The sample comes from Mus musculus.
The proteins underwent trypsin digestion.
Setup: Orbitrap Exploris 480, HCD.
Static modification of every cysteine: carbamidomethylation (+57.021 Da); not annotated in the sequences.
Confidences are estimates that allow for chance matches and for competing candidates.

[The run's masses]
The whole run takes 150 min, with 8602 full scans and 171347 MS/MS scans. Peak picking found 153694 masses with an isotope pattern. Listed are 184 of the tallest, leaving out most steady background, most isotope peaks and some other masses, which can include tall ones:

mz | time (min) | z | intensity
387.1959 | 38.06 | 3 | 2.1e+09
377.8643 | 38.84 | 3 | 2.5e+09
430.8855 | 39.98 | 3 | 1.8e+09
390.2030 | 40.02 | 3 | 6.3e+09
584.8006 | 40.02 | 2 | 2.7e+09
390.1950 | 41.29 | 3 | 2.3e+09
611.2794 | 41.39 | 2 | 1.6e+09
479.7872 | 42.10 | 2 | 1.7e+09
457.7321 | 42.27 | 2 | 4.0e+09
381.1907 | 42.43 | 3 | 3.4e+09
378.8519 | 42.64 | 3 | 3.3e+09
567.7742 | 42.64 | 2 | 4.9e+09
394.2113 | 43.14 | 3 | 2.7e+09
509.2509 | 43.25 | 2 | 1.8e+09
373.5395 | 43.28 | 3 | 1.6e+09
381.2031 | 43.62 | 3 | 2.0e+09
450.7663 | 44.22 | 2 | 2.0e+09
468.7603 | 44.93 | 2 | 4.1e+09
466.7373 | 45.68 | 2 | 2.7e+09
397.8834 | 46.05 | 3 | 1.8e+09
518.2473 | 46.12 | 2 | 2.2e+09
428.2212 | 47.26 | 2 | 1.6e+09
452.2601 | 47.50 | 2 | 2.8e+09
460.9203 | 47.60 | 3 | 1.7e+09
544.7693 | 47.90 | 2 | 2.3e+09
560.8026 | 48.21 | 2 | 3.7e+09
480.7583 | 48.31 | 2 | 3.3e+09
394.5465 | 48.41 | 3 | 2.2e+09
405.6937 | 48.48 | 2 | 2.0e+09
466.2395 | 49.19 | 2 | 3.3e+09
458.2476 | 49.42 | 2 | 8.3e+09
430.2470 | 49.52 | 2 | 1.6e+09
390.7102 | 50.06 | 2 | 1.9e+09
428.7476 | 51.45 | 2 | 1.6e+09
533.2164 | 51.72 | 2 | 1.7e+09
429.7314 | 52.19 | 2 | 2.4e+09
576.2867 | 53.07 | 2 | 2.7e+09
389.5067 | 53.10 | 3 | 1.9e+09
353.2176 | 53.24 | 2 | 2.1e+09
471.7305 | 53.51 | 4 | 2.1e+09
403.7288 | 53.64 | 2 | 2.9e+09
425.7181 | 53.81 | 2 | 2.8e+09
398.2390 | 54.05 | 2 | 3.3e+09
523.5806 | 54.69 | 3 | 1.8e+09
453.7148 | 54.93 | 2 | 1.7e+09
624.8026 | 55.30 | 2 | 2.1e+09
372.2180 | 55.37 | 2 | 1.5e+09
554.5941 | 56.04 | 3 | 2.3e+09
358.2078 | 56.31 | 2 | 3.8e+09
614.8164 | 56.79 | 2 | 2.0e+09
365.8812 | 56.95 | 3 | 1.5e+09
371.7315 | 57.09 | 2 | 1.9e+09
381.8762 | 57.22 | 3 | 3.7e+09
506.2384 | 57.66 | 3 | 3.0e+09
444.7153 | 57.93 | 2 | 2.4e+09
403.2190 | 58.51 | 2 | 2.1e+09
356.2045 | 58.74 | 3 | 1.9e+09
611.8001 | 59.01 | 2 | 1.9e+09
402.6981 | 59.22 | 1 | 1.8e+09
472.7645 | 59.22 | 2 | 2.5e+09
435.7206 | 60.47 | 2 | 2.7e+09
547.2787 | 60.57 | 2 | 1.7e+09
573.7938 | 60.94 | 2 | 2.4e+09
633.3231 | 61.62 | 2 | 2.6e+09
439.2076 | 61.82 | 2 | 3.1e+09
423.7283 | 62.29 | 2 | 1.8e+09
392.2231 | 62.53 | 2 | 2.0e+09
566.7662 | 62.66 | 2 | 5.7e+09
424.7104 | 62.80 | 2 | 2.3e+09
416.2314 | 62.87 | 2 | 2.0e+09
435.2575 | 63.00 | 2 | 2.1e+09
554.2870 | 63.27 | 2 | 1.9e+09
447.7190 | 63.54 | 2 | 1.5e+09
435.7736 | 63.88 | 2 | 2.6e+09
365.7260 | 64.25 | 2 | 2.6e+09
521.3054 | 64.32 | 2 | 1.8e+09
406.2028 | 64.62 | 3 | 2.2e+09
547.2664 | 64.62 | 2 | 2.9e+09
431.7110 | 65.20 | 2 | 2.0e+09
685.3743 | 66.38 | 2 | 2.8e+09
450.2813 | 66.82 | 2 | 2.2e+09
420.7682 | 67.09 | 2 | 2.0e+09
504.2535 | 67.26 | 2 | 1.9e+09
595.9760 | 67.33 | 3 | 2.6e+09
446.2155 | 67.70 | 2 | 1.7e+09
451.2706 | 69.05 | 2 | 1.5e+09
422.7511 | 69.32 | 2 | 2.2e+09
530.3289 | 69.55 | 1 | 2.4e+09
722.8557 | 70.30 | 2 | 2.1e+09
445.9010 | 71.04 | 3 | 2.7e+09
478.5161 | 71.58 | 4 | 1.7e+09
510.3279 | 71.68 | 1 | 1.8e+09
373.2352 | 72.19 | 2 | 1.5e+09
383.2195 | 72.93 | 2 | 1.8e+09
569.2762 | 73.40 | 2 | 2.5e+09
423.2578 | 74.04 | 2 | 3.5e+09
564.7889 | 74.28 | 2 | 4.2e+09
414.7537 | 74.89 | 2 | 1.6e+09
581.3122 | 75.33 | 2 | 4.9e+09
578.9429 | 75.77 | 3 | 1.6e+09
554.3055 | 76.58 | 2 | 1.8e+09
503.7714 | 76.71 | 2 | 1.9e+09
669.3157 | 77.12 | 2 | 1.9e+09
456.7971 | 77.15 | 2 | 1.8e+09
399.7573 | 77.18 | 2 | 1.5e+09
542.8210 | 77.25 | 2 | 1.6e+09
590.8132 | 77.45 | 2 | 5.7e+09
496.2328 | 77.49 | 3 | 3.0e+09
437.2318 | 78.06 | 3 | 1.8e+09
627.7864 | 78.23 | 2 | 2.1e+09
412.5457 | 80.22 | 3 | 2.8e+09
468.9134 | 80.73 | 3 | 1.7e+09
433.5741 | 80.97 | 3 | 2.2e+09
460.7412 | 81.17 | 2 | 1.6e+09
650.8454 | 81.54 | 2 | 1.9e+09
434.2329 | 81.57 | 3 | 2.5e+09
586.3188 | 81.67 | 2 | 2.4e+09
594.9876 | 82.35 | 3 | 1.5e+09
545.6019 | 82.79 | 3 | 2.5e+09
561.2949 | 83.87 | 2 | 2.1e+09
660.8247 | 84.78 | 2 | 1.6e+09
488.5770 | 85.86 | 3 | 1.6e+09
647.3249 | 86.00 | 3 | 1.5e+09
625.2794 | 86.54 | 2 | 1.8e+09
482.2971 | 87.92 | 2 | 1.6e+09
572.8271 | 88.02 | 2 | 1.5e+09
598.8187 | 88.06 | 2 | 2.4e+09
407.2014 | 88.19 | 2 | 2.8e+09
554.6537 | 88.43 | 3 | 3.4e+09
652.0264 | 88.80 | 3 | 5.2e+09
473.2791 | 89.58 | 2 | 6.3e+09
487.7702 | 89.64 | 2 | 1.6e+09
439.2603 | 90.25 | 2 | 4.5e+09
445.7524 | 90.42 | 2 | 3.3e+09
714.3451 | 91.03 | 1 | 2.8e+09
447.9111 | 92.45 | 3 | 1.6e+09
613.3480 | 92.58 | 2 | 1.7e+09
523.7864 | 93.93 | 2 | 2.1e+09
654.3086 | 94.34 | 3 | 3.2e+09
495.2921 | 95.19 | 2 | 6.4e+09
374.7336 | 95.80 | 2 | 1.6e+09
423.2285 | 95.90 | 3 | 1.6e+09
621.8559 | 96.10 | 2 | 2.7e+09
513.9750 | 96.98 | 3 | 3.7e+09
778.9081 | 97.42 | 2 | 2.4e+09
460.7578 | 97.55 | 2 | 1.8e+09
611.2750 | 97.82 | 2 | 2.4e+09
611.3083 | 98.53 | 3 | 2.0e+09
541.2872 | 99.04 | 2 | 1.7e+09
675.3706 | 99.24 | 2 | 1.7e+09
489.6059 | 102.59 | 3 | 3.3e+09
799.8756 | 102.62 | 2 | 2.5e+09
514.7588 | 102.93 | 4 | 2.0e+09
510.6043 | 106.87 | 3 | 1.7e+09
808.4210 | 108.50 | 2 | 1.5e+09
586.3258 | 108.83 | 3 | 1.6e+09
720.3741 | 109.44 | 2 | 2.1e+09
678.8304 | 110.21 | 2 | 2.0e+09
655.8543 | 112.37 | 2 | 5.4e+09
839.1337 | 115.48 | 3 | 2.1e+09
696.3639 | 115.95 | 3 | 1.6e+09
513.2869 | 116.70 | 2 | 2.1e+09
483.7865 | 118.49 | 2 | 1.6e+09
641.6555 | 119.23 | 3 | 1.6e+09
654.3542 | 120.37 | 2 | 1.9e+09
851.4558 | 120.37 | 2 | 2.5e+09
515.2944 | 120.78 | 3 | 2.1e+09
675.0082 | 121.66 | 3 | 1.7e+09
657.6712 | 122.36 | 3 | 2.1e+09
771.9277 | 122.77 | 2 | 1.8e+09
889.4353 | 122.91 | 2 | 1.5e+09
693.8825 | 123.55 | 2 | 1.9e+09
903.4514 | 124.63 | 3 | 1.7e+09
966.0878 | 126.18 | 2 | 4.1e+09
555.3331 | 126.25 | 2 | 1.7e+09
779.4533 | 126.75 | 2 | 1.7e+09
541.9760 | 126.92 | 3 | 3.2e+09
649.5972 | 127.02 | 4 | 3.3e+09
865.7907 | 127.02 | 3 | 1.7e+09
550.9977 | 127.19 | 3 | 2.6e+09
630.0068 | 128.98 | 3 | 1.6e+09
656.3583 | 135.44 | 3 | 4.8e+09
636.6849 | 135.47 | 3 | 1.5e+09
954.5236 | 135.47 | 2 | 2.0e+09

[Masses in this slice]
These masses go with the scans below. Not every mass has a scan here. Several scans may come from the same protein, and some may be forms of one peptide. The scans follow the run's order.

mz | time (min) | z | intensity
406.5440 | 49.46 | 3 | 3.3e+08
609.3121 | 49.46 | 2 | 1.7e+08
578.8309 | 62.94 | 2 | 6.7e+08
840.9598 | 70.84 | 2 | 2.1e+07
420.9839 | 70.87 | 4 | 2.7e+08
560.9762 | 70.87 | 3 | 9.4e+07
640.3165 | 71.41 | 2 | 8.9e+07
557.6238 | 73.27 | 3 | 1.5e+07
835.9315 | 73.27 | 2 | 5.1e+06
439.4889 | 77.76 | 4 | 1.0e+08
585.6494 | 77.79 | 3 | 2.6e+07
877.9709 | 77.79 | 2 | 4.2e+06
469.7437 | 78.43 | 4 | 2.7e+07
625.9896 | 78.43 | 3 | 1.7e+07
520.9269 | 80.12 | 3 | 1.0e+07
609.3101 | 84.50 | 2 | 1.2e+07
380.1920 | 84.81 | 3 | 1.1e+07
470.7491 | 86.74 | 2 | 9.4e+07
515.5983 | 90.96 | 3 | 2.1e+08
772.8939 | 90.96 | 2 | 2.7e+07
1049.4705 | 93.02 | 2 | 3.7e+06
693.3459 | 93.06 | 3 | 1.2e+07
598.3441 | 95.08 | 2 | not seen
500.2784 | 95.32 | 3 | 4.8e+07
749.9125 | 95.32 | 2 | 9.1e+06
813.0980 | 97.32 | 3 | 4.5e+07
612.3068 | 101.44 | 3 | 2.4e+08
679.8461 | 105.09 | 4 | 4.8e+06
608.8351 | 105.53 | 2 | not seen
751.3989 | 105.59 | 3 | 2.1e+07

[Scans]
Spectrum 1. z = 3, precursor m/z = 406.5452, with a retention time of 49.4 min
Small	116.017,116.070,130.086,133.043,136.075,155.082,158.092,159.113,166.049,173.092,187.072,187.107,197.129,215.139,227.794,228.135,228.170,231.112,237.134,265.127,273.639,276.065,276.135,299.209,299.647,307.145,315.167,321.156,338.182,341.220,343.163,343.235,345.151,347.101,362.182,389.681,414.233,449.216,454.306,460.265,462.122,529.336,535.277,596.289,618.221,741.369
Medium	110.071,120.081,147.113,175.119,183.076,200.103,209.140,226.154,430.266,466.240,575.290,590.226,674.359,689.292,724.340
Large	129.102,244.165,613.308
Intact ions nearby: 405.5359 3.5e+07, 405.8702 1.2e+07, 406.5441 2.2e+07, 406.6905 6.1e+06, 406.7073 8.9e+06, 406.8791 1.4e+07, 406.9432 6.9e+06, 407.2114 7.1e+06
ID: VKADCDVSVPK
Conf.: 0.99
Protein: AHNAK nucleoprotein (Ahnak, E9Q616)
Marked peaks: 129.10 = y1-18, 130.09 = y1-17, 133.04 = imm. C(cam), 147.11 = y1, 226.15 = y2-18, 228.17 = b2, 244.17 = y2, 299.21 = b3, 307.15 = y8^3+, 315.17 = int KAD, 343.24 = y3, 345.15 = b6^2+, 347.10 = int ADC, 414.23 = b4, 430.27 = y4, 529.34 = y5, 689.29 = b6

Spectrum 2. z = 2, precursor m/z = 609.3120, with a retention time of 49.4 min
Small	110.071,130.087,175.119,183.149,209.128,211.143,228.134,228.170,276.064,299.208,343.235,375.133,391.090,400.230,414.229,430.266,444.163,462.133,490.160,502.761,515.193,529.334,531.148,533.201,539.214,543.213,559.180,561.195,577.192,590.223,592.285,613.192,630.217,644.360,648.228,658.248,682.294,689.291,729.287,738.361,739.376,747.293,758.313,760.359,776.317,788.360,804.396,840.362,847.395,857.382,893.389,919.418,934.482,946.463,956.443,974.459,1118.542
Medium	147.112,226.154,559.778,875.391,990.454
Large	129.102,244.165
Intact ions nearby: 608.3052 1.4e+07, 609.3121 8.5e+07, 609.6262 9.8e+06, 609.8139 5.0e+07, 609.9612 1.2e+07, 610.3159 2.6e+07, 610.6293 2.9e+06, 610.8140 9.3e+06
The same neutral mass as scan 1, in a different charge state and at about the same time. The peaks in common include that scan's b2, b3, b6, y1, y2, y3, y4 and y5.
ID: VKADCDVSVPK
Conf.: 0.99
Protein: AHNAK nucleoprotein (Ahnak, E9Q616)
Marked peaks: 129.10 = y1-18, 130.09 = y1-17, 147.11 = y1, 211.14 = b2-17, 226.15 = y2-18, 228.17 = b2, 244.17 = y2, 276.06 = int DC, 299.21 = b3, 343.24 = y3, 375.13 = int CDV, 391.09 = int DCD, 430.27 = y4, 490.16 = int DCDV, 529.33 = y5, 559.78 = y10^2+, 644.36 = y6, 689.29 = b6, 760.36 = a7, 788.36 = b7, 804.40 = y7, 847.40 = a8, 857.38 = b8-18, 875.39 = b8, 919.42 = y8, 946.46 = a9, 956.44 = b9-18, 974.46 = b9, 990.45 = y9, 1118.54 = y10
Likely also present: WATHGEPNPVNSHPQR, charge 3, m/z 609.63; its peaks: 175.12 = y1, 400.23 = y3, 682.29 = b6, 738.36 = y6, 893.39 = b8, 934.48 = y8

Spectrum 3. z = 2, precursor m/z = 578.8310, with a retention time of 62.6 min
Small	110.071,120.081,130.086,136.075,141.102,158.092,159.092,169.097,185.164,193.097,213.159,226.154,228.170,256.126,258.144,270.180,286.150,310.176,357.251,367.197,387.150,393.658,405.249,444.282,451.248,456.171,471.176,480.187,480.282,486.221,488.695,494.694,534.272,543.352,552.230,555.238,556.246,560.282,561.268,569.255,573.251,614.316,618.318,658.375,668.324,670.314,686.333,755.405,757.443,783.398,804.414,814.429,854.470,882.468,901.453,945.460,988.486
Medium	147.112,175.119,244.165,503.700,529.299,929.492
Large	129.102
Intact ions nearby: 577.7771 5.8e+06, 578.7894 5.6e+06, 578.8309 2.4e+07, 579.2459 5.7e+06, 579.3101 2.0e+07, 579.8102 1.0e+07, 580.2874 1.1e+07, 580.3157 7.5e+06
ID: VKGDVDVTVPK
Conf.: 0.55
Other possibilities: VKGDVDVSLPK (confidence 0.30)
Another sequence also explains some of the peaks.
Protein: AHNAK nucleoprotein (Ahnak, E9Q616), if the peptide is right
Marked peaks, assuming the first: 129.10 = y1-18, 130.09 = y1-17, 147.11 = y1, 226.15 = y2-18, 228.17 = b2, 244.17 = y2, 387.15 = int GDVD, 444.28 = y4, 529.30 = y10^2+, 543.35 = y5, 614.32 = b6, 658.38 = y6, 757.44 = y7, 814.43 = b8, 929.49 = y9

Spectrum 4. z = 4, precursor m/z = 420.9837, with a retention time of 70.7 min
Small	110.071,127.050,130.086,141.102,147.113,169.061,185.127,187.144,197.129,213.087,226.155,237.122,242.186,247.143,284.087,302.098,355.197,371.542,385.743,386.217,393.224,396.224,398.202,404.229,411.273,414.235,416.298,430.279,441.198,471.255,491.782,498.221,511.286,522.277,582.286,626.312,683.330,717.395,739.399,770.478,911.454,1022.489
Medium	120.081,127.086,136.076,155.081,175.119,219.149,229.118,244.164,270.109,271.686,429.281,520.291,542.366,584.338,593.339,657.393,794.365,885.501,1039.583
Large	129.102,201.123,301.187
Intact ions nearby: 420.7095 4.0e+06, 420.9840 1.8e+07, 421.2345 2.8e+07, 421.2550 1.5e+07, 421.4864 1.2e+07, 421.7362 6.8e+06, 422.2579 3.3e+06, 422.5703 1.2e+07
ID: VEGDLKGPDIDIKGPK
Conf.: 0.98
Protein: AHNAK nucleoprotein (Ahnak, E9Q616)
Marked peaks: 129.10 = y1-18, 130.09 = y1-17, 147.11 = y1, 201.12 = a2, 226.16 = y2-18, 229.12 = b2, 244.16 = y2, 270.11 = int GPD, 271.69 = y5^2+, 284.09 = int EGD-18, 301.19 = y3, 302.10 = int EGD, 385.74 = y7^2+, 398.20 = int KGPD, 411.27 = y4-18, 414.24 = int GDLK, 429.28 = y4, 441.20 = int PDID, 491.78 = y9^2+, 511.29 = y10-18^2+, 520.29 = y10^2+, 542.37 = y5, 584.34 = y11^2+, 657.39 = y6, 770.48 = y7, 885.50 = y8, 911.45 = b9, 1039.58 = y10

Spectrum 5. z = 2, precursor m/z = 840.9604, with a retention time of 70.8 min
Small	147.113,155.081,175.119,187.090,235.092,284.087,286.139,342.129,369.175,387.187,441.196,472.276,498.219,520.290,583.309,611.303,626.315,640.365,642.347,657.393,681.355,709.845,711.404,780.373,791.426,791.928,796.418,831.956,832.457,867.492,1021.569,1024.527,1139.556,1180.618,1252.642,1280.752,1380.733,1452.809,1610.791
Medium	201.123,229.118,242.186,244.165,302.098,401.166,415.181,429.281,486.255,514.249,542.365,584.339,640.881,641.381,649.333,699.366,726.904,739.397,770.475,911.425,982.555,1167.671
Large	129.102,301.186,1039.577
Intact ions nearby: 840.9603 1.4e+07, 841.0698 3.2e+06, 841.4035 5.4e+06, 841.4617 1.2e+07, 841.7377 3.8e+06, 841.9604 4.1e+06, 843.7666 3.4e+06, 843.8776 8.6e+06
Same neutral mass as scan 4, in a different charge state and at about the same time. Shared peaks include that scan's y3, y4, y5, y6, y7, y10, y10^2+ and y11^2+.
ID: VEGDLKGPDIDIKGPK
Conf.: 0.85
Other possibilities: VEGDIKGPEVDIKGPK (confidence 0.15)
Another sequence also explains some of the peaks.
Protein: AHNAK nucleoprotein (Ahnak, E9Q616)
Marked peaks, assuming the first: 129.10 = y1-18, 147.11 = y1, 155.08 = int GP, 201.12 = a2, 229.12 = b2, 242.19 = int LK, 244.17 = y2, 284.09 = int EGD-18, 286.14 = b3, 301.19 = y3, 302.10 = int EGD, 401.17 = b4, 415.18 = int EGDL, 429.28 = y4, 441.20 = int PDID, 486.26 = a5, 514.25 = b5, 520.29 = y10^2+, 542.37 = y5, 584.34 = y11^2+, 640.37 = y6-17, 640.88 = y12^2+, 641.38 = y12^2+ isotope, 642.35 = b6, 657.39 = y6, 681.36 = b7-18, 699.37 = b7, 726.90 = y14^2+, 770.48 = y7, 791.43 = y15^2+, 791.93 = y15^2+ isotope, 796.42 = b8, 831.96 = precursor-18^2+, 832.46 = precursor-18^2+ isotope, 867.49 = y8-18, 982.56 = y9, 1021.57 = y10-18, 1024.53 = b10, 1039.58 = y10, 1139.56 = b11, 1167.67 = y11, 1252.64 = b12, 1280.75 = y12, 1380.73 = b13, 1452.81 = y14

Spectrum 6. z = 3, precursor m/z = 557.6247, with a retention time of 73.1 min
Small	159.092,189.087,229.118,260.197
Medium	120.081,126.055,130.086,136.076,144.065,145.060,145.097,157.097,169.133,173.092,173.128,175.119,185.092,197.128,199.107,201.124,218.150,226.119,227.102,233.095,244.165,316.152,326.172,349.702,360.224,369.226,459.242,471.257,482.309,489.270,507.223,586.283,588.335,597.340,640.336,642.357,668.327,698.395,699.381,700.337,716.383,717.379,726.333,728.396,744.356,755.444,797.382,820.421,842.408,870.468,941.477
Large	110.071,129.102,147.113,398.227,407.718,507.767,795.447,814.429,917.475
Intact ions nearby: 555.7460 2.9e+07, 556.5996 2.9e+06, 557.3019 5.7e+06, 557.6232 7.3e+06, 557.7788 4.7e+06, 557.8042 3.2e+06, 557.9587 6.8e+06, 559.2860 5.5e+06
ID: GKADVDASLPEVEGGVK
Conf.: 0.99
Protein: AHNAK nucleoprotein (Ahnak, E9Q616)
Marked peaks: 120.08 = b3-18^2+, 129.10 = y1-18, 130.09 = y1-17, 147.11 = y1, 326.17 = int PEV, 360.22 = y4, 407.72 = y8^2+, 471.26 = b5, 489.27 = y5, 586.28 = b6, 588.34 = y6, 717.38 = y7, 726.33 = b8-18, 744.36 = b8, 814.43 = y8

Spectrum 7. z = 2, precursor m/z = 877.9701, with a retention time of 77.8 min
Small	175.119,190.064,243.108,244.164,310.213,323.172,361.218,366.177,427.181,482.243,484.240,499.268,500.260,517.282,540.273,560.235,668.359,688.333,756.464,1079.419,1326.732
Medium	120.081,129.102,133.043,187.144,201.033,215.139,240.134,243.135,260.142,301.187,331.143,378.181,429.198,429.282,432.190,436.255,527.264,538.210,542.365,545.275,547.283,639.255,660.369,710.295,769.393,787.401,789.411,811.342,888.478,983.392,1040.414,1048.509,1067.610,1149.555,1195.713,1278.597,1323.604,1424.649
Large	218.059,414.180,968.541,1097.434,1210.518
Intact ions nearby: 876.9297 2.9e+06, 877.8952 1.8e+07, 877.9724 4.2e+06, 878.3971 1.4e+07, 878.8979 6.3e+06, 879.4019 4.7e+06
ID: IEGEMKVPDVDIKGPK
Conf.: 0.99
Protein: AHNAK nucleoprotein (Ahnak, E9Q616)
Marked peaks: 129.10 = y1-18, 215.14 = a2, 243.14 = b2, 244.16 = y2, 301.19 = y3, 427.18 = int PDVD, 429.20 = b4, 429.28 = y4, 542.37 = y5, 560.24 = b5, 668.36 = int PDVDIK, 688.33 = b6, 756.46 = y7, 769.39 = b7-18, 787.40 = b7, 968.54 = y9, 1067.61 = y10, 1195.71 = y11, 1326.73 = y12
Likely also present: GCITIIGGGDTATCCAK, charge 2, m/z 877.89; its peaks: 218.06 = b2, 331.14 = b3, 378.18 = y3, 432.19 = b4, 538.21 = y4, 545.28 = b5, 639.26 = y5, 710.30 = y6, 811.34 = y7, 983.39 = y9, 1040.41 = y10, 1097.43 = y11, 1210.52 = y12, 1323.60 = y13, 1424.65 = y14

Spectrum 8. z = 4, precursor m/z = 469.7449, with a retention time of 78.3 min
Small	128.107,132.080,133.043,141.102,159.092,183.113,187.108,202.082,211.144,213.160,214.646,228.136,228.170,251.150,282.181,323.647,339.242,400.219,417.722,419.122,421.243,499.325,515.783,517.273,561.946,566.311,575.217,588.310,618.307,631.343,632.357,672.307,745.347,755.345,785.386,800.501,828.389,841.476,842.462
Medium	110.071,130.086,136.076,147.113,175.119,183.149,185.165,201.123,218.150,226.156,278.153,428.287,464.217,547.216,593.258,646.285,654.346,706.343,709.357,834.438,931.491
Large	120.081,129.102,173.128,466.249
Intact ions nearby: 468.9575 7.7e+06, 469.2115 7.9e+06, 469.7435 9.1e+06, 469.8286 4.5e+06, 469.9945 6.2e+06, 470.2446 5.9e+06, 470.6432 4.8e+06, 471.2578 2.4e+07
ID: VKGDMDVTVPKIEGEMK
Conf.: 0.99
Protein: AHNAK nucleoprotein (Ahnak, E9Q616)
Marked peaks: 129.10 = y1-18, 130.09 = y1-17, 147.11 = y1, 211.14 = b2-17, 228.17 = b2, 278.15 = y2, 323.65 = b6^2+, 339.24 = int PKI, 400.22 = b4, 417.72 = y7^2+, 419.12 = int GDMD, 464.22 = y4, 466.25 = y8^2+, 515.78 = y9^2+, 566.31 = y10^2+, 593.26 = y5, 646.29 = b6, 654.35 = int PKIEGE, 706.34 = y6, 745.35 = b7, 828.39 = b8-18, 834.44 = y7, 931.49 = y8

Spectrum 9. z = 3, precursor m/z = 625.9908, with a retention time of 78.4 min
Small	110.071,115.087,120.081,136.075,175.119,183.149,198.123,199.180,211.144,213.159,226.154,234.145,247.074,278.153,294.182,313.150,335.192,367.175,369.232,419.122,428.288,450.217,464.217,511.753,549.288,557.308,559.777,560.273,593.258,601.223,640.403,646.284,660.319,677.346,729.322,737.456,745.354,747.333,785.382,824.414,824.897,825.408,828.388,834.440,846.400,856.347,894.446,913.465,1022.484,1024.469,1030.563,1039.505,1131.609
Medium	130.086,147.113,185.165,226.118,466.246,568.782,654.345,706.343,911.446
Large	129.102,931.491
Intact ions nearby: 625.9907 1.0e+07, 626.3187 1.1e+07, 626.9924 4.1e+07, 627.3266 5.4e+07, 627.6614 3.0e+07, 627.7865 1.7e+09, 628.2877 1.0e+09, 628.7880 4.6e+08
Same neutral mass as scan 8, in a different charge state and at about the same time. Recurring here: that scan's y1, y2, y4, y5, y6, y7, y8 and y8^2+.
ID: VKGDMDVTVPKIEGEMK
Conf.: 0.99
Protein: AHNAK nucleoprotein (Ahnak, E9Q616)
Marked peaks: 129.10 = y1-18, 130.09 = y1-17, 147.11 = y1, 211.14 = b2-17, 278.15 = y2, 419.12 = int GDMD, 464.22 = y4, 466.25 = y8^2+, 557.31 = y10-18^2+, 593.26 = y5, 646.28 = b6, 654.35 = int PKIEGE, 706.34 = y6, 745.35 = b7, 824.90 = y15^2+, 828.39 = b8-18, 834.44 = y7, 846.40 = b8, 931.49 = y8, 1030.56 = y9, 1131.61 = y10

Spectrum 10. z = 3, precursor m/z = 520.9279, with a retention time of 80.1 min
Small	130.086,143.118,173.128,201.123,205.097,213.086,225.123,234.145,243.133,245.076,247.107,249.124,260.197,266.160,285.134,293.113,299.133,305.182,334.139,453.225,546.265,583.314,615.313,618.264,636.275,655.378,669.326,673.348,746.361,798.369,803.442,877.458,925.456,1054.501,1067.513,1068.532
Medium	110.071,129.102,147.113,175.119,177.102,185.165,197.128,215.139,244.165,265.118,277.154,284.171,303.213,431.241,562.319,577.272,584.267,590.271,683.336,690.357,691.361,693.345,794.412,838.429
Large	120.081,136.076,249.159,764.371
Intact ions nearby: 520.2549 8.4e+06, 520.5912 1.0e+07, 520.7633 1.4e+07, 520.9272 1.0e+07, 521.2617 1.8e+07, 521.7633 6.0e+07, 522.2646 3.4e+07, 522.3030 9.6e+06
ID: ISMPDVDLNM(ox)KGPK
Conf.: 0.90
Protein: AHNAK nucleoprotein (Ahnak, E9Q616)
Marked peaks: 129.10 = y1-18, 130.09 = y1-17, 147.11 = y1, 173.13 = a2, 201.12 = b2, 244.17 = y2, 583.31 = y11-64^2+, 615.31 = y11^2+, 690.36 = y6, 803.44 = y7
Likely also present: YIAFDFHK, charge 2, m/z 520.76; its peaks: 277.15 = b2, 284.17 = y2, 431.24 = y3, 546.27 = y4, 764.37 = y6, 877.46 = y7

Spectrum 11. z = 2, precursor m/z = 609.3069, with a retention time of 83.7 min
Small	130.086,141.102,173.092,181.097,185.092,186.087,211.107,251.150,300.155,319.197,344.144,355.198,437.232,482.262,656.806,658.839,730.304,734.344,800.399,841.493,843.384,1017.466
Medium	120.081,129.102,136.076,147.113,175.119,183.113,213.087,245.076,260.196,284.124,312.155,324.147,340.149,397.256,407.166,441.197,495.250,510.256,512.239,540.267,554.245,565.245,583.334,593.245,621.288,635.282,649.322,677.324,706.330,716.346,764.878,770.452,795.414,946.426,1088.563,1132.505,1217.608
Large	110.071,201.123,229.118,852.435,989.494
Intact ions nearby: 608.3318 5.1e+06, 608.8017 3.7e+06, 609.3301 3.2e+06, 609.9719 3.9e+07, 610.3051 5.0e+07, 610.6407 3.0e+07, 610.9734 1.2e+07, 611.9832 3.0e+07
ID: EVHGPDWHLK
Conf.: 0.99
Protein: AHNAK nucleoprotein (Ahnak, E9Q616)
Marked peaks: 110.07 = imm. H, 129.10 = y1-18, 130.09 = y1-17, 147.11 = y1, 185.09 = int PD-28, 201.12 = a2, 211.11 = b2-18, 213.09 = int PD, 229.12 = b2, 251.15 = int HL, 260.20 = y2, 324.15 = int WH, 397.26 = y3, 407.17 = int HGPD, 437.23 = int WHL, 495.25 = y8^2+, 583.33 = y4, 635.28 = b6, 795.41 = y6, 852.44 = y7, 989.49 = y8, 1088.56 = y9, 1217.61 = precursor

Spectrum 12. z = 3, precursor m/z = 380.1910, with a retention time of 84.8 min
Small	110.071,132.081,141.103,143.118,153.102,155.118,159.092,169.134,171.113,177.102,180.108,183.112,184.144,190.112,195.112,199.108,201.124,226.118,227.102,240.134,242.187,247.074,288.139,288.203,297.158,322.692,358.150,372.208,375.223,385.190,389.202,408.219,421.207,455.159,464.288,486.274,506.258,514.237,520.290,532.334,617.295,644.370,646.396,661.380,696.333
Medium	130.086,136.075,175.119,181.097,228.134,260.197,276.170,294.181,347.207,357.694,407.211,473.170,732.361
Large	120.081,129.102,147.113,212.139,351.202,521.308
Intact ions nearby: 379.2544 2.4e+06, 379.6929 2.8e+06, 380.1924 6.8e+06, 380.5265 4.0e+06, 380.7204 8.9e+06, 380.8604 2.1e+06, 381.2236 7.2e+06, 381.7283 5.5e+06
ID: FKMPEMN(deam)IK
Conf.: 0.99
Protein: AHNAK nucleoprotein (Ahnak, E9Q616)
Marked peaks: 120.08 = imm. F, 129.10 = y1-18, 130.09 = y1-17, 147.11 = y1, 242.19 = y2-18, 260.20 = y2, 276.17 = b2, 375.22 = y3, 389.20 = b3-18, 407.21 = b3, 473.17 = int PEMN(deam), 617.30 = y5-18, 732.36 = y6

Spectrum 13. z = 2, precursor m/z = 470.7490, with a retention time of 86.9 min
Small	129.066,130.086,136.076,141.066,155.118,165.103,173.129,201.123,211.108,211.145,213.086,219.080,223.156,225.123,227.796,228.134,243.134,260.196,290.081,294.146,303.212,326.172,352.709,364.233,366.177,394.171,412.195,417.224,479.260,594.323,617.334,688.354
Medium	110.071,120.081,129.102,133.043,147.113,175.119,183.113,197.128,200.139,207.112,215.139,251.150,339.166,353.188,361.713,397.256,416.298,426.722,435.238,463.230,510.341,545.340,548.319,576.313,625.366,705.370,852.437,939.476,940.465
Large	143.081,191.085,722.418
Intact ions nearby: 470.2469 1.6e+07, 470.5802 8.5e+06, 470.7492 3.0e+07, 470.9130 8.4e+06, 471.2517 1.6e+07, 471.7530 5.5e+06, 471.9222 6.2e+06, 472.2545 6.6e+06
ID: SMPDLHLK
Conf.: 0.99
Protein: AHNAK nucleoprotein (Ahnak, E9Q616)
Marked peaks: 110.07 = imm. H, 129.10 = y1-18, 130.09 = y1-17, 147.11 = y1, 191.09 = a2, 219.08 = b2, 260.20 = y2, 326.17 = int PDL, 352.71 = y6-18^2+, 361.71 = y6^2+, 364.23 = int LHL, 366.18 = int DLH, 397.26 = y3, 463.23 = int PDLH, 479.26 = int DLHL, 510.34 = y4, 576.31 = int PDLHL, 625.37 = y5, 722.42 = y6

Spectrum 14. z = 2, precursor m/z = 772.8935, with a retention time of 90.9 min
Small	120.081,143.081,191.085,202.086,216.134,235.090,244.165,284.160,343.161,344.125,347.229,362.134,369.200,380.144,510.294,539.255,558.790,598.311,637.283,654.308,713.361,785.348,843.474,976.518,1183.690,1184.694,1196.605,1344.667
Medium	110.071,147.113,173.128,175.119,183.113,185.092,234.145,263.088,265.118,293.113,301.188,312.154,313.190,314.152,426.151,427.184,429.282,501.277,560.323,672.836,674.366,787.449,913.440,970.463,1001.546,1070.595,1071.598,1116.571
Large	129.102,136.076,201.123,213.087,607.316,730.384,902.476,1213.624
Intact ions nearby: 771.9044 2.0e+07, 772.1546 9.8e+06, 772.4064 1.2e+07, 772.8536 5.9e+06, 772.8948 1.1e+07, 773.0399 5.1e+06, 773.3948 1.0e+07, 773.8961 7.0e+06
Compared with scan 10, this peptide measures about 15.99 Da lighter. Recurring here: that scan's b2, y1 and y2. Moved by the same mass, divided by the ion's charge: that scan's y6 to 674.37, y7 to 787.45, y11^2+ to 607.32.
ID: ISMPDVDLNMKGPK
Conf.: 0.99
Protein: AHNAK nucleoprotein (Ahnak, E9Q616)
Marked peaks: 129.10 = y1-18, 147.11 = y1, 173.13 = a2, 183.11 = b2-18, 185.09 = int PD-28, 201.12 = b2, 213.09 = int PD, 244.17 = y2, 284.16 = y3-17, 301.19 = y3, 312.15 = int PDV, 314.15 = b3-18, 343.16 = int DLN, 344.13 = int MPD, 427.18 = int PDVD, 429.28 = y4, 501.28 = y9^2+, 558.79 = y10^2+, 560.32 = y5, 598.31 = y11-18^2+, 607.32 = y11^2+, 654.31 = int PDVDLN, 672.84 = y12^2+, 674.37 = y6, 787.45 = y7, 902.48 = y8, 1001.55 = y9, 1116.57 = y10, 1196.61 = y11-17, 1213.62 = y11, 1344.67 = y12

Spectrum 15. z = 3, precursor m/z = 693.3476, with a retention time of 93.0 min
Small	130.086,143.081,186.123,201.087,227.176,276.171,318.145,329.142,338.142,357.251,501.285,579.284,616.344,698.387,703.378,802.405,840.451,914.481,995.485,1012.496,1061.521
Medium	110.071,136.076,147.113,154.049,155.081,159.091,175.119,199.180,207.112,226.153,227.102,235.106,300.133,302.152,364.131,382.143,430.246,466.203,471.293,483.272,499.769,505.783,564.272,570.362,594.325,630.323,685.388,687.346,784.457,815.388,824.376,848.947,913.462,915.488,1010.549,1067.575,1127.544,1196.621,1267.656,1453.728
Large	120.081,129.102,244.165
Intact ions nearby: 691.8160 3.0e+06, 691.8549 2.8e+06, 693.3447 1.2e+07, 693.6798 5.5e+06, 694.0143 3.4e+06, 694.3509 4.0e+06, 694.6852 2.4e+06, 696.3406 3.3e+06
ID: FSM(ox)PGFKAEGPEVDVNLPK
Conf.: 0.99
Protein: AHNAK nucleoprotein (Ahnak, E9Q616)
Marked peaks: 120.08 = imm. F, 129.10 = y1-18, 130.09 = y1-17, 147.11 = y1, 155.08 = int PG, 201.09 = int AE, 207.11 = a2, 226.15 = y2-18, 227.10 = int PE, 235.11 = b2, 244.17 = y2, 276.17 = int FK, 302.15 = int PGF, 318.15 = b3-64, 357.25 = y3, 364.13 = b3-18, 382.14 = b3, 430.25 = int PGFK, 471.29 = y4, 501.29 = int PGFKA, 505.78 = y9^2+, 570.36 = y5, 630.32 = int PGFKAE, 685.39 = y6, 687.35 = precursor-18^3+, 698.39 = y13^2+, 784.46 = y7, 848.95 = y16^2+, 913.46 = y17-18^2+, 1010.55 = y9, 1067.58 = y10, 1196.62 = y11, 1267.66 = y12

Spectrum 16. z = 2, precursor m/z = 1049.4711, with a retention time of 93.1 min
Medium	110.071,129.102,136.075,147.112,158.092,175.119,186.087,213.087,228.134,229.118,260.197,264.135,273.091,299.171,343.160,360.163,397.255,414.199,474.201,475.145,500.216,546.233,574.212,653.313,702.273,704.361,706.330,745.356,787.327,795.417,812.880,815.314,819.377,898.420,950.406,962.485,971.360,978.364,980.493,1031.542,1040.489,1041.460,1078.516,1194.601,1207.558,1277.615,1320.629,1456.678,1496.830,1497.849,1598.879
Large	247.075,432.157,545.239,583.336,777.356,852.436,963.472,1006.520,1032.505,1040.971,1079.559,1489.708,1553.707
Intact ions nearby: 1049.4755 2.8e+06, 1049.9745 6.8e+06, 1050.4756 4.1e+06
ID: MDINAPDM(ox)DVQGPDWHLK
Conf.: 0.99
Protein: AHNAK nucleoprotein (Ahnak, E9Q616)
Marked peaks: 110.07 = imm. H, 129.10 = y1-18, 147.11 = y1, 158.09 = int NA-28, 186.09 = int NA, 213.09 = int PD, 228.13 = int IN, 229.12 = int DI, 247.08 = b2, 260.20 = y2, 299.17 = int INA, 343.16 = int DIN, 360.16 = b3, 397.26 = y3, 414.20 = int DINA, 474.20 = b4, 545.24 = b5, 583.34 = y4, 702.27 = int PDM(ox)DVQ, 745.36 = y13-64^2+, 777.36 = y13^2+, 795.42 = y6, 812.88 = y14^2+, 852.44 = y7, 962.49 = y8-18, 963.47 = y8-17, 980.49 = y8, 1040.97 = precursor-17^2+, 1079.56 = y9, 1194.60 = y10, 1489.71 = y13-64, 1553.71 = y13

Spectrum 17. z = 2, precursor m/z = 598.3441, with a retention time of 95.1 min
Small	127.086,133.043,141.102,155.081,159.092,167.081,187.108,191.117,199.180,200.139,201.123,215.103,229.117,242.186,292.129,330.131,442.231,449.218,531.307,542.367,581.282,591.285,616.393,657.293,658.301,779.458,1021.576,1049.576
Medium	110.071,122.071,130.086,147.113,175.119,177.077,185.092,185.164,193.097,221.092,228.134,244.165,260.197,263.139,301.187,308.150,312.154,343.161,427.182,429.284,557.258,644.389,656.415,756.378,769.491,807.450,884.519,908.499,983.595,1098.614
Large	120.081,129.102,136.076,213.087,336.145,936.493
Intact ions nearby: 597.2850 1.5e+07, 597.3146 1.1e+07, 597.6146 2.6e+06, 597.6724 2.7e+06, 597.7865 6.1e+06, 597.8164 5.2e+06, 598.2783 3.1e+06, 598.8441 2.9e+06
ID: PDVDLNIKGPK
Conf.: 0.90
Protein: AHNAK nucleoprotein (Ahnak, E9Q616)
Marked peaks: 129.10 = y1-18, 130.09 = y1-17, 147.11 = y1, 185.09 = a2, 213.09 = b2, 244.17 = y2, 301.19 = y3, 312.15 = b3, 330.13 = int DVD, 343.16 = int DLN, 427.18 = b4, 429.28 = y4, 442.23 = int VDLN, 542.37 = y5, 769.49 = y7, 884.52 = y8, 983.60 = y9, 1098.61 = y10

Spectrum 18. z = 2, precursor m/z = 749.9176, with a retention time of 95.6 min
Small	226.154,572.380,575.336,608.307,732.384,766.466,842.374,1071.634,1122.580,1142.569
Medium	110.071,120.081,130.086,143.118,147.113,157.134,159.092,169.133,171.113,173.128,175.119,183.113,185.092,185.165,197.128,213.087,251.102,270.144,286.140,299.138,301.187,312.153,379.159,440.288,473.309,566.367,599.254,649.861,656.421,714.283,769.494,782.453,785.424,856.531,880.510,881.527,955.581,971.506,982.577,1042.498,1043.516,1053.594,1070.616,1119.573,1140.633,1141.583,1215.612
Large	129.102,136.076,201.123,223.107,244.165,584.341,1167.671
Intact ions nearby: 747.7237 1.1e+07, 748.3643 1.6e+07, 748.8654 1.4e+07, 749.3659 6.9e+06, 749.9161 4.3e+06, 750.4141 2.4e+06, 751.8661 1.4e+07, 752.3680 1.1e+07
ID: ISMPDVSLNLKGPK
Conf.: 0.99
Protein: AHNAK nucleoprotein (Ahnak, E9Q616)
Marked peaks: 129.10 = y1-18, 130.09 = y1-17, 147.11 = y1, 173.13 = a2, 183.11 = b2-18, 201.12 = b2, 226.15 = y2-18, 244.17 = y2, 301.19 = y3, 312.15 = int PDV, 575.34 = y11-18^2+, 584.34 = y11^2+, 649.86 = y12^2+, 769.49 = y7, 856.53 = y8, 1053.59 = y10-17, 1070.62 = y10, 1167.67 = y11

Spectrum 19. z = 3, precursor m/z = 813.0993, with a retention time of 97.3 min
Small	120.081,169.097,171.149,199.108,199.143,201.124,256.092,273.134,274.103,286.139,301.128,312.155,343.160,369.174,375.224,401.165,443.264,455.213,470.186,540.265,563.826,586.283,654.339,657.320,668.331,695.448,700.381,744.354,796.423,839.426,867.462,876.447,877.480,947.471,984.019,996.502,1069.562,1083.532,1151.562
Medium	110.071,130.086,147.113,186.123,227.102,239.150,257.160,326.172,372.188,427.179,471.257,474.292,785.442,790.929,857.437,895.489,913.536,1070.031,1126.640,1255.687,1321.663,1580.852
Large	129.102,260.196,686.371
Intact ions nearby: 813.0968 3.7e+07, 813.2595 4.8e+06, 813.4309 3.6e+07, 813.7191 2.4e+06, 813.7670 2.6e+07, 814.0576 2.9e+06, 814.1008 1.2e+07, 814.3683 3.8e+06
Compared with scan 6, this peptide measures about 766.42 Da heavier. Recurring here: that scan's b5, b6, b8 and y1. Shifted by that mass, divided by the ion's charge: that scan's y4 to 1126.64 (y11 here), y5 to 1255.69 (y12 here), y8 to 1580.85 (y15 here), y8^2+ to 790.93 (y15^2+ here).
ID: GKADVDASLPEVEGGVKVPDVDIK
Conf.: 0.99
Protein: AHNAK nucleoprotein (Ahnak, E9Q616)
Marked peaks: 120.08 = b3-18^2+, 129.10 = y1-18, 130.09 = y1-17, 147.11 = y1, 169.10 = b2-17, 186.12 = b2, 199.11 = int PE-28, 201.12 = int SL, 227.10 = int PE, 239.15 = b3-18, 256.09 = int DAS-18, 257.16 = b3, 260.20 = y2, 274.10 = int DAS, 286.14 = int ADV, 312.16 = int VPD, 326.17 = int PEV, 343.16 = int VEGG, 372.19 = b4, 375.22 = y3, 401.17 = int ADVD, 427.18 = int PDVD, 443.26 = a5, 455.21 = int PEVE, 471.26 = b5, 474.29 = y4, 540.27 = int PDVDI, 563.83 = y11^2+, 586.28 = b6, 657.32 = b7, 686.37 = y6, 744.35 = b8, 785.44 = y7, 790.93 = y15^2+, 839.43 = b9-18, 857.44 = b9, 867.46 = b18-18^2+, 913.54 = y8, 984.02 = y19^2+, 1083.53 = b11, 1126.64 = y11, 1255.69 = y12, 1580.85 = y15

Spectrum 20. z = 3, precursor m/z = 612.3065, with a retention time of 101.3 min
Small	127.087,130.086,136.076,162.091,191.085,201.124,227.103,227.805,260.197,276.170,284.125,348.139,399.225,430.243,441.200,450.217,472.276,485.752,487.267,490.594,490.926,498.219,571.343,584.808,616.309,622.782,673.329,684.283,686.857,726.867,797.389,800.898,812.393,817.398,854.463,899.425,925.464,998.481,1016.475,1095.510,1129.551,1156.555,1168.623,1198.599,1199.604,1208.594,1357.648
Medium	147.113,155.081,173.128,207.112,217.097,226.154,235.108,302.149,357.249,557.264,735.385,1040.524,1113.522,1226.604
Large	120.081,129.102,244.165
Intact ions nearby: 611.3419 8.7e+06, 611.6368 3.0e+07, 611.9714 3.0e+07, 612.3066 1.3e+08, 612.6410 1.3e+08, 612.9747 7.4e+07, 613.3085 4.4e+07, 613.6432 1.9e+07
ID: FSMPGFKGEGPEVDIPK
Conf.: 0.99
Protein: AHNAK nucleoprotein (Ahnak, E9Q616)
Marked peaks: 120.08 = imm. F, 127.09 = int PG-28, 129.10 = y1-18, 130.09 = y1-17, 147.11 = y1, 155.08 = int PG, 207.11 = a2, 217.10 = b2-18, 226.15 = y2-18, 227.10 = int PE, 235.11 = b2, 244.17 = y2, 276.17 = int FK, 284.13 = int EGP, 302.15 = int PGF, 348.14 = b3-18, 357.25 = y3, 399.23 = y7^2+, 430.24 = int PGFK, 441.20 = int PEVD, 472.28 = y4, 487.27 = int PGFKG, 490.59 = y14^3+, 490.93 = y14^3+ isotope, 571.34 = y5, 584.81 = y11^2+, 616.31 = int PGFKGE, 686.86 = y13^2+, 726.87 = y14-17^2+, 735.39 = y14^2+, 800.90 = y15^2+, 854.46 = y8, 1040.52 = y10, 1168.62 = y11

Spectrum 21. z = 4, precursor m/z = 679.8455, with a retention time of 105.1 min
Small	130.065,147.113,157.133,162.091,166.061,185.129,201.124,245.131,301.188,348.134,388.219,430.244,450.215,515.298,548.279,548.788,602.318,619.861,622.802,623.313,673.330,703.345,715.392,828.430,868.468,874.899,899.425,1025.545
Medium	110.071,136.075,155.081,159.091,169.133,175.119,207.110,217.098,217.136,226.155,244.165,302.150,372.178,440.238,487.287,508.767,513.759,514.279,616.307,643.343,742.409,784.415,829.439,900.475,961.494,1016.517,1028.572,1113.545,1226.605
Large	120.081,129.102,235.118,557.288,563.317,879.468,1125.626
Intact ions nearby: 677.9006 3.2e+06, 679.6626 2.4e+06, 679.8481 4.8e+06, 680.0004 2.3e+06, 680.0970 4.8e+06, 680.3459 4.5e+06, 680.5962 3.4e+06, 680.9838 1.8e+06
Compared with scan 20, the neutral mass is about 881.46 Da heavier. Recurring here: that scan's y1 and y2. Shifted by that mass, divided by the ion's charge: scan 20's y11^2+ to 1025.55 (y20^2+ here), y14^3+ to 784.42 (y23^3+ here).
ID: FSMPGFKGEGPEVDIPKANIDVSGPK
Conf.: 0.99
Protein: AHNAK nucleoprotein (Ahnak, E9Q616)
Marked peaks: 120.08 = imm. F, 129.10 = y1-18, 147.11 = y1, 207.11 = a2, 217.10 = b2-18, 226.16 = y2-18, 244.17 = y2, 301.19 = y3, 302.15 = int PGF, 348.13 = b3-18, 388.22 = y4, 430.24 = int PGFK, 487.29 = y5, 563.32 = y11^2+, 602.32 = y6, 616.31 = int PGFKGE, 619.86 = y12^2+, 715.39 = y7, 784.42 = y23^3+, 829.44 = y8, 868.47 = y17^2+, 900.48 = y9, 961.49 = y19^2+, 1025.55 = y20^2+, 1028.57 = y10, 1125.63 = y11

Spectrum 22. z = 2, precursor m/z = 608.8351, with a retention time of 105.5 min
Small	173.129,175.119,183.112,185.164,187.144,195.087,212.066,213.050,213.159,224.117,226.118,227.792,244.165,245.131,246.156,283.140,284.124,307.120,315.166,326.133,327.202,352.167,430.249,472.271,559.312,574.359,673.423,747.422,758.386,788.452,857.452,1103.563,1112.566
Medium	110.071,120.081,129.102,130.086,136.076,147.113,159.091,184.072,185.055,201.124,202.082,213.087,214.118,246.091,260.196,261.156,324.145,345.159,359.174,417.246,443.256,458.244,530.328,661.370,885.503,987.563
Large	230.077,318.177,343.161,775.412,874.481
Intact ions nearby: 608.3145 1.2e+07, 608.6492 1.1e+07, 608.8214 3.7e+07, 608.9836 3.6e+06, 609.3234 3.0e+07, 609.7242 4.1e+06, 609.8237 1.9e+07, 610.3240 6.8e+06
Compared with scan 18, this peptide measures about 282.16 Da lighter. Recurring here: scan 18's b2 and y1. Shifted by that mass, divided by the ion's charge: that scan's y8 to 574.36 (y5 here), y10 to 788.45 (y7 here), y11 to 885.50 (y8 here), y11^2+ to 443.26 (y8^2+ here).
ID: ISMPDVSLNLK
Conf.: 0.99
Protein: AHNAK nucleoprotein (Ahnak, E9Q616)
Marked peaks: 129.10 = y1-18, 130.09 = y1-17, 147.11 = y1, 173.13 = a2, 183.11 = b2-18, 201.12 = b2, 260.20 = y2, 443.26 = y8^2+, 574.36 = y5, 673.42 = y6, 788.45 = y7, 885.50 = y8
Likely also present: NDIVNMLVGNK, charge 2, m/z 608.82; its peaks: 230.08 = b2, 261.16 = y2, 318.18 = y3, 343.16 = b3, 417.25 = y4, 530.33 = y5, 661.37 = y6, 775.41 = y7, 874.48 = y8, 987.56 = y9

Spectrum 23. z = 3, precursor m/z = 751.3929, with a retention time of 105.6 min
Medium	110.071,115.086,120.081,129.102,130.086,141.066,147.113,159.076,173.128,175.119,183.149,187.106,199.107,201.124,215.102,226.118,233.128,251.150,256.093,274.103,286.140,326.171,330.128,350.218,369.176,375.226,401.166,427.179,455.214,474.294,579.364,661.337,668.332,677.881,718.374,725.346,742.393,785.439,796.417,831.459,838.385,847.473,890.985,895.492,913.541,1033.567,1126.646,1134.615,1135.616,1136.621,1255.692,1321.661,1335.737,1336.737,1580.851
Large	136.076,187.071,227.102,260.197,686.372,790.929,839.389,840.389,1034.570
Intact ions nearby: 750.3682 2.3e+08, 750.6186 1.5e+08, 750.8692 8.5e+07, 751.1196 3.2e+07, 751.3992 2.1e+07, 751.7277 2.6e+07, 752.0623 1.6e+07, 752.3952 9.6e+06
Against scan 19, the neutral mass is about 185.12 Da lighter. Shared peaks include that scan's y4, y6, y7, y8, y11, y12, y15 and y15^2+. Moved by the same mass: scan 19's b4 to 187.07 (b2 here), b5 to 286.14 (b3 here), b6 to 401.17 (b4 here).
ID: ADVDASLPEVEGGVKVPDVDIK
Conf.: 0.99
Protein: AHNAK nucleoprotein (Ahnak, E9Q616)
Marked peaks: 129.10 = y1-18, 130.09 = y1-17, 147.11 = y1, 159.08 = a2, 187.07 = b2, 256.09 = int DAS-18, 260.20 = y2, 274.10 = int DAS, 286.14 = b3, 326.17 = int PEV, 330.13 = int DVD, 375.23 = y3, 401.17 = b4, 427.18 = int PDVD, 455.21 = int PEVE, 474.29 = y4, 677.88 = y13^2+, 686.37 = y6, 785.44 = y7, 790.93 = y15^2+, 847.47 = y16^2+, 890.99 = y17^2+, 913.54 = y8, 1126.65 = y11, 1255.69 = y12, 1336.74 = y13-18, 1580.85 = y15

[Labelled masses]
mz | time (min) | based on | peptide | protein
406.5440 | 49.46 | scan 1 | VKADCDVSVPK | Ahnak
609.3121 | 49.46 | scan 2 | VKADCDVSVPK | Ahnak
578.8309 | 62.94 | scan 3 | VKGDVDVTVPK (uncertain) | Ahnak, if the peptide is right
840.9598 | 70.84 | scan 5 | VEGDLKGPDIDIKGPK | Ahnak
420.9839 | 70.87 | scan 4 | VEGDLKGPDIDIKGPK | Ahnak
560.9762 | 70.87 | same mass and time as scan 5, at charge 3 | VEGDLKGPDIDIKGPK | Ahnak
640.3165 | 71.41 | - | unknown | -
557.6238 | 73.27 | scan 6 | GKADVDASLPEVEGGVK | Ahnak
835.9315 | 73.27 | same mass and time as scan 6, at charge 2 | GKADVDASLPEVEGGVK | Ahnak
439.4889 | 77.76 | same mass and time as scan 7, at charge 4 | IEGEMKVPDVDIKGPK | Ahnak
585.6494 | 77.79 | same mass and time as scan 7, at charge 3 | IEGEMKVPDVDIKGPK | Ahnak
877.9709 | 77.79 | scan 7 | IEGEMKVPDVDIKGPK | Ahnak
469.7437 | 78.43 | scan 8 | VKGDMDVTVPKIEGEMK | Ahnak
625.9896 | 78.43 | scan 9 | VKGDMDVTVPKIEGEMK | Ahnak
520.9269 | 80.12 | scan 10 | ISMPDVDLNM(ox)KGPK | Ahnak
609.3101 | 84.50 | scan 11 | EVHGPDWHLK | Ahnak
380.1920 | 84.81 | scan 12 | FKMPEMN(deam)IK | Ahnak
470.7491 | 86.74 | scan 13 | SMPDLHLK | Ahnak
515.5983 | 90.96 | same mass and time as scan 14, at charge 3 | ISMPDVDLNMKGPK | Ahnak
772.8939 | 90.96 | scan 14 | ISMPDVDLNMKGPK | Ahnak
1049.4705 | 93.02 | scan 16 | MDINAPDM(ox)DVQGPDWHLK | Ahnak
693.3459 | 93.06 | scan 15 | FSM(ox)PGFKAEGPEVDVNLPK | Ahnak
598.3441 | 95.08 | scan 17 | PDVDLNIKGPK | Ahnak
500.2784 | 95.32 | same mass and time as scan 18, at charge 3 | ISMPDVSLNLKGPK | Ahnak
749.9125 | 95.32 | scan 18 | ISMPDVSLNLKGPK | Ahnak
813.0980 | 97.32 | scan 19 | GKADVDASLPEVEGGVKVPDVDIK | Ahnak
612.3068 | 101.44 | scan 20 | FSMPGFKGEGPEVDIPK | Ahnak
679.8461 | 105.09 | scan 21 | FSMPGFKGEGPEVDIPKANIDVSGPK | Ahnak
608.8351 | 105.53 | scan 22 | ISMPDVSLNLK | Ahnak
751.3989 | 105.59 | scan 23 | ADVDASLPEVEGGVKVPDVDIK | Ahnak

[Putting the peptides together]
- Scans 1, 2, 4, 5, 6, 7, 8, 9, 10, 11, 12, 13, 14, 15, 16, 17, 18, 19, 20, 21, 22 and 23: 18 peptides of AHNAK nucleoprotein (Ahnak, E9Q616). These scans cover residues 1194-1234, 1308-1316, 1321-1328, 1343-1376, 1385-1403, 1449-1483, 1495-1504, 1513-1538 and 1572-1596 of its 5656 residues. Scan 3 may belong here too.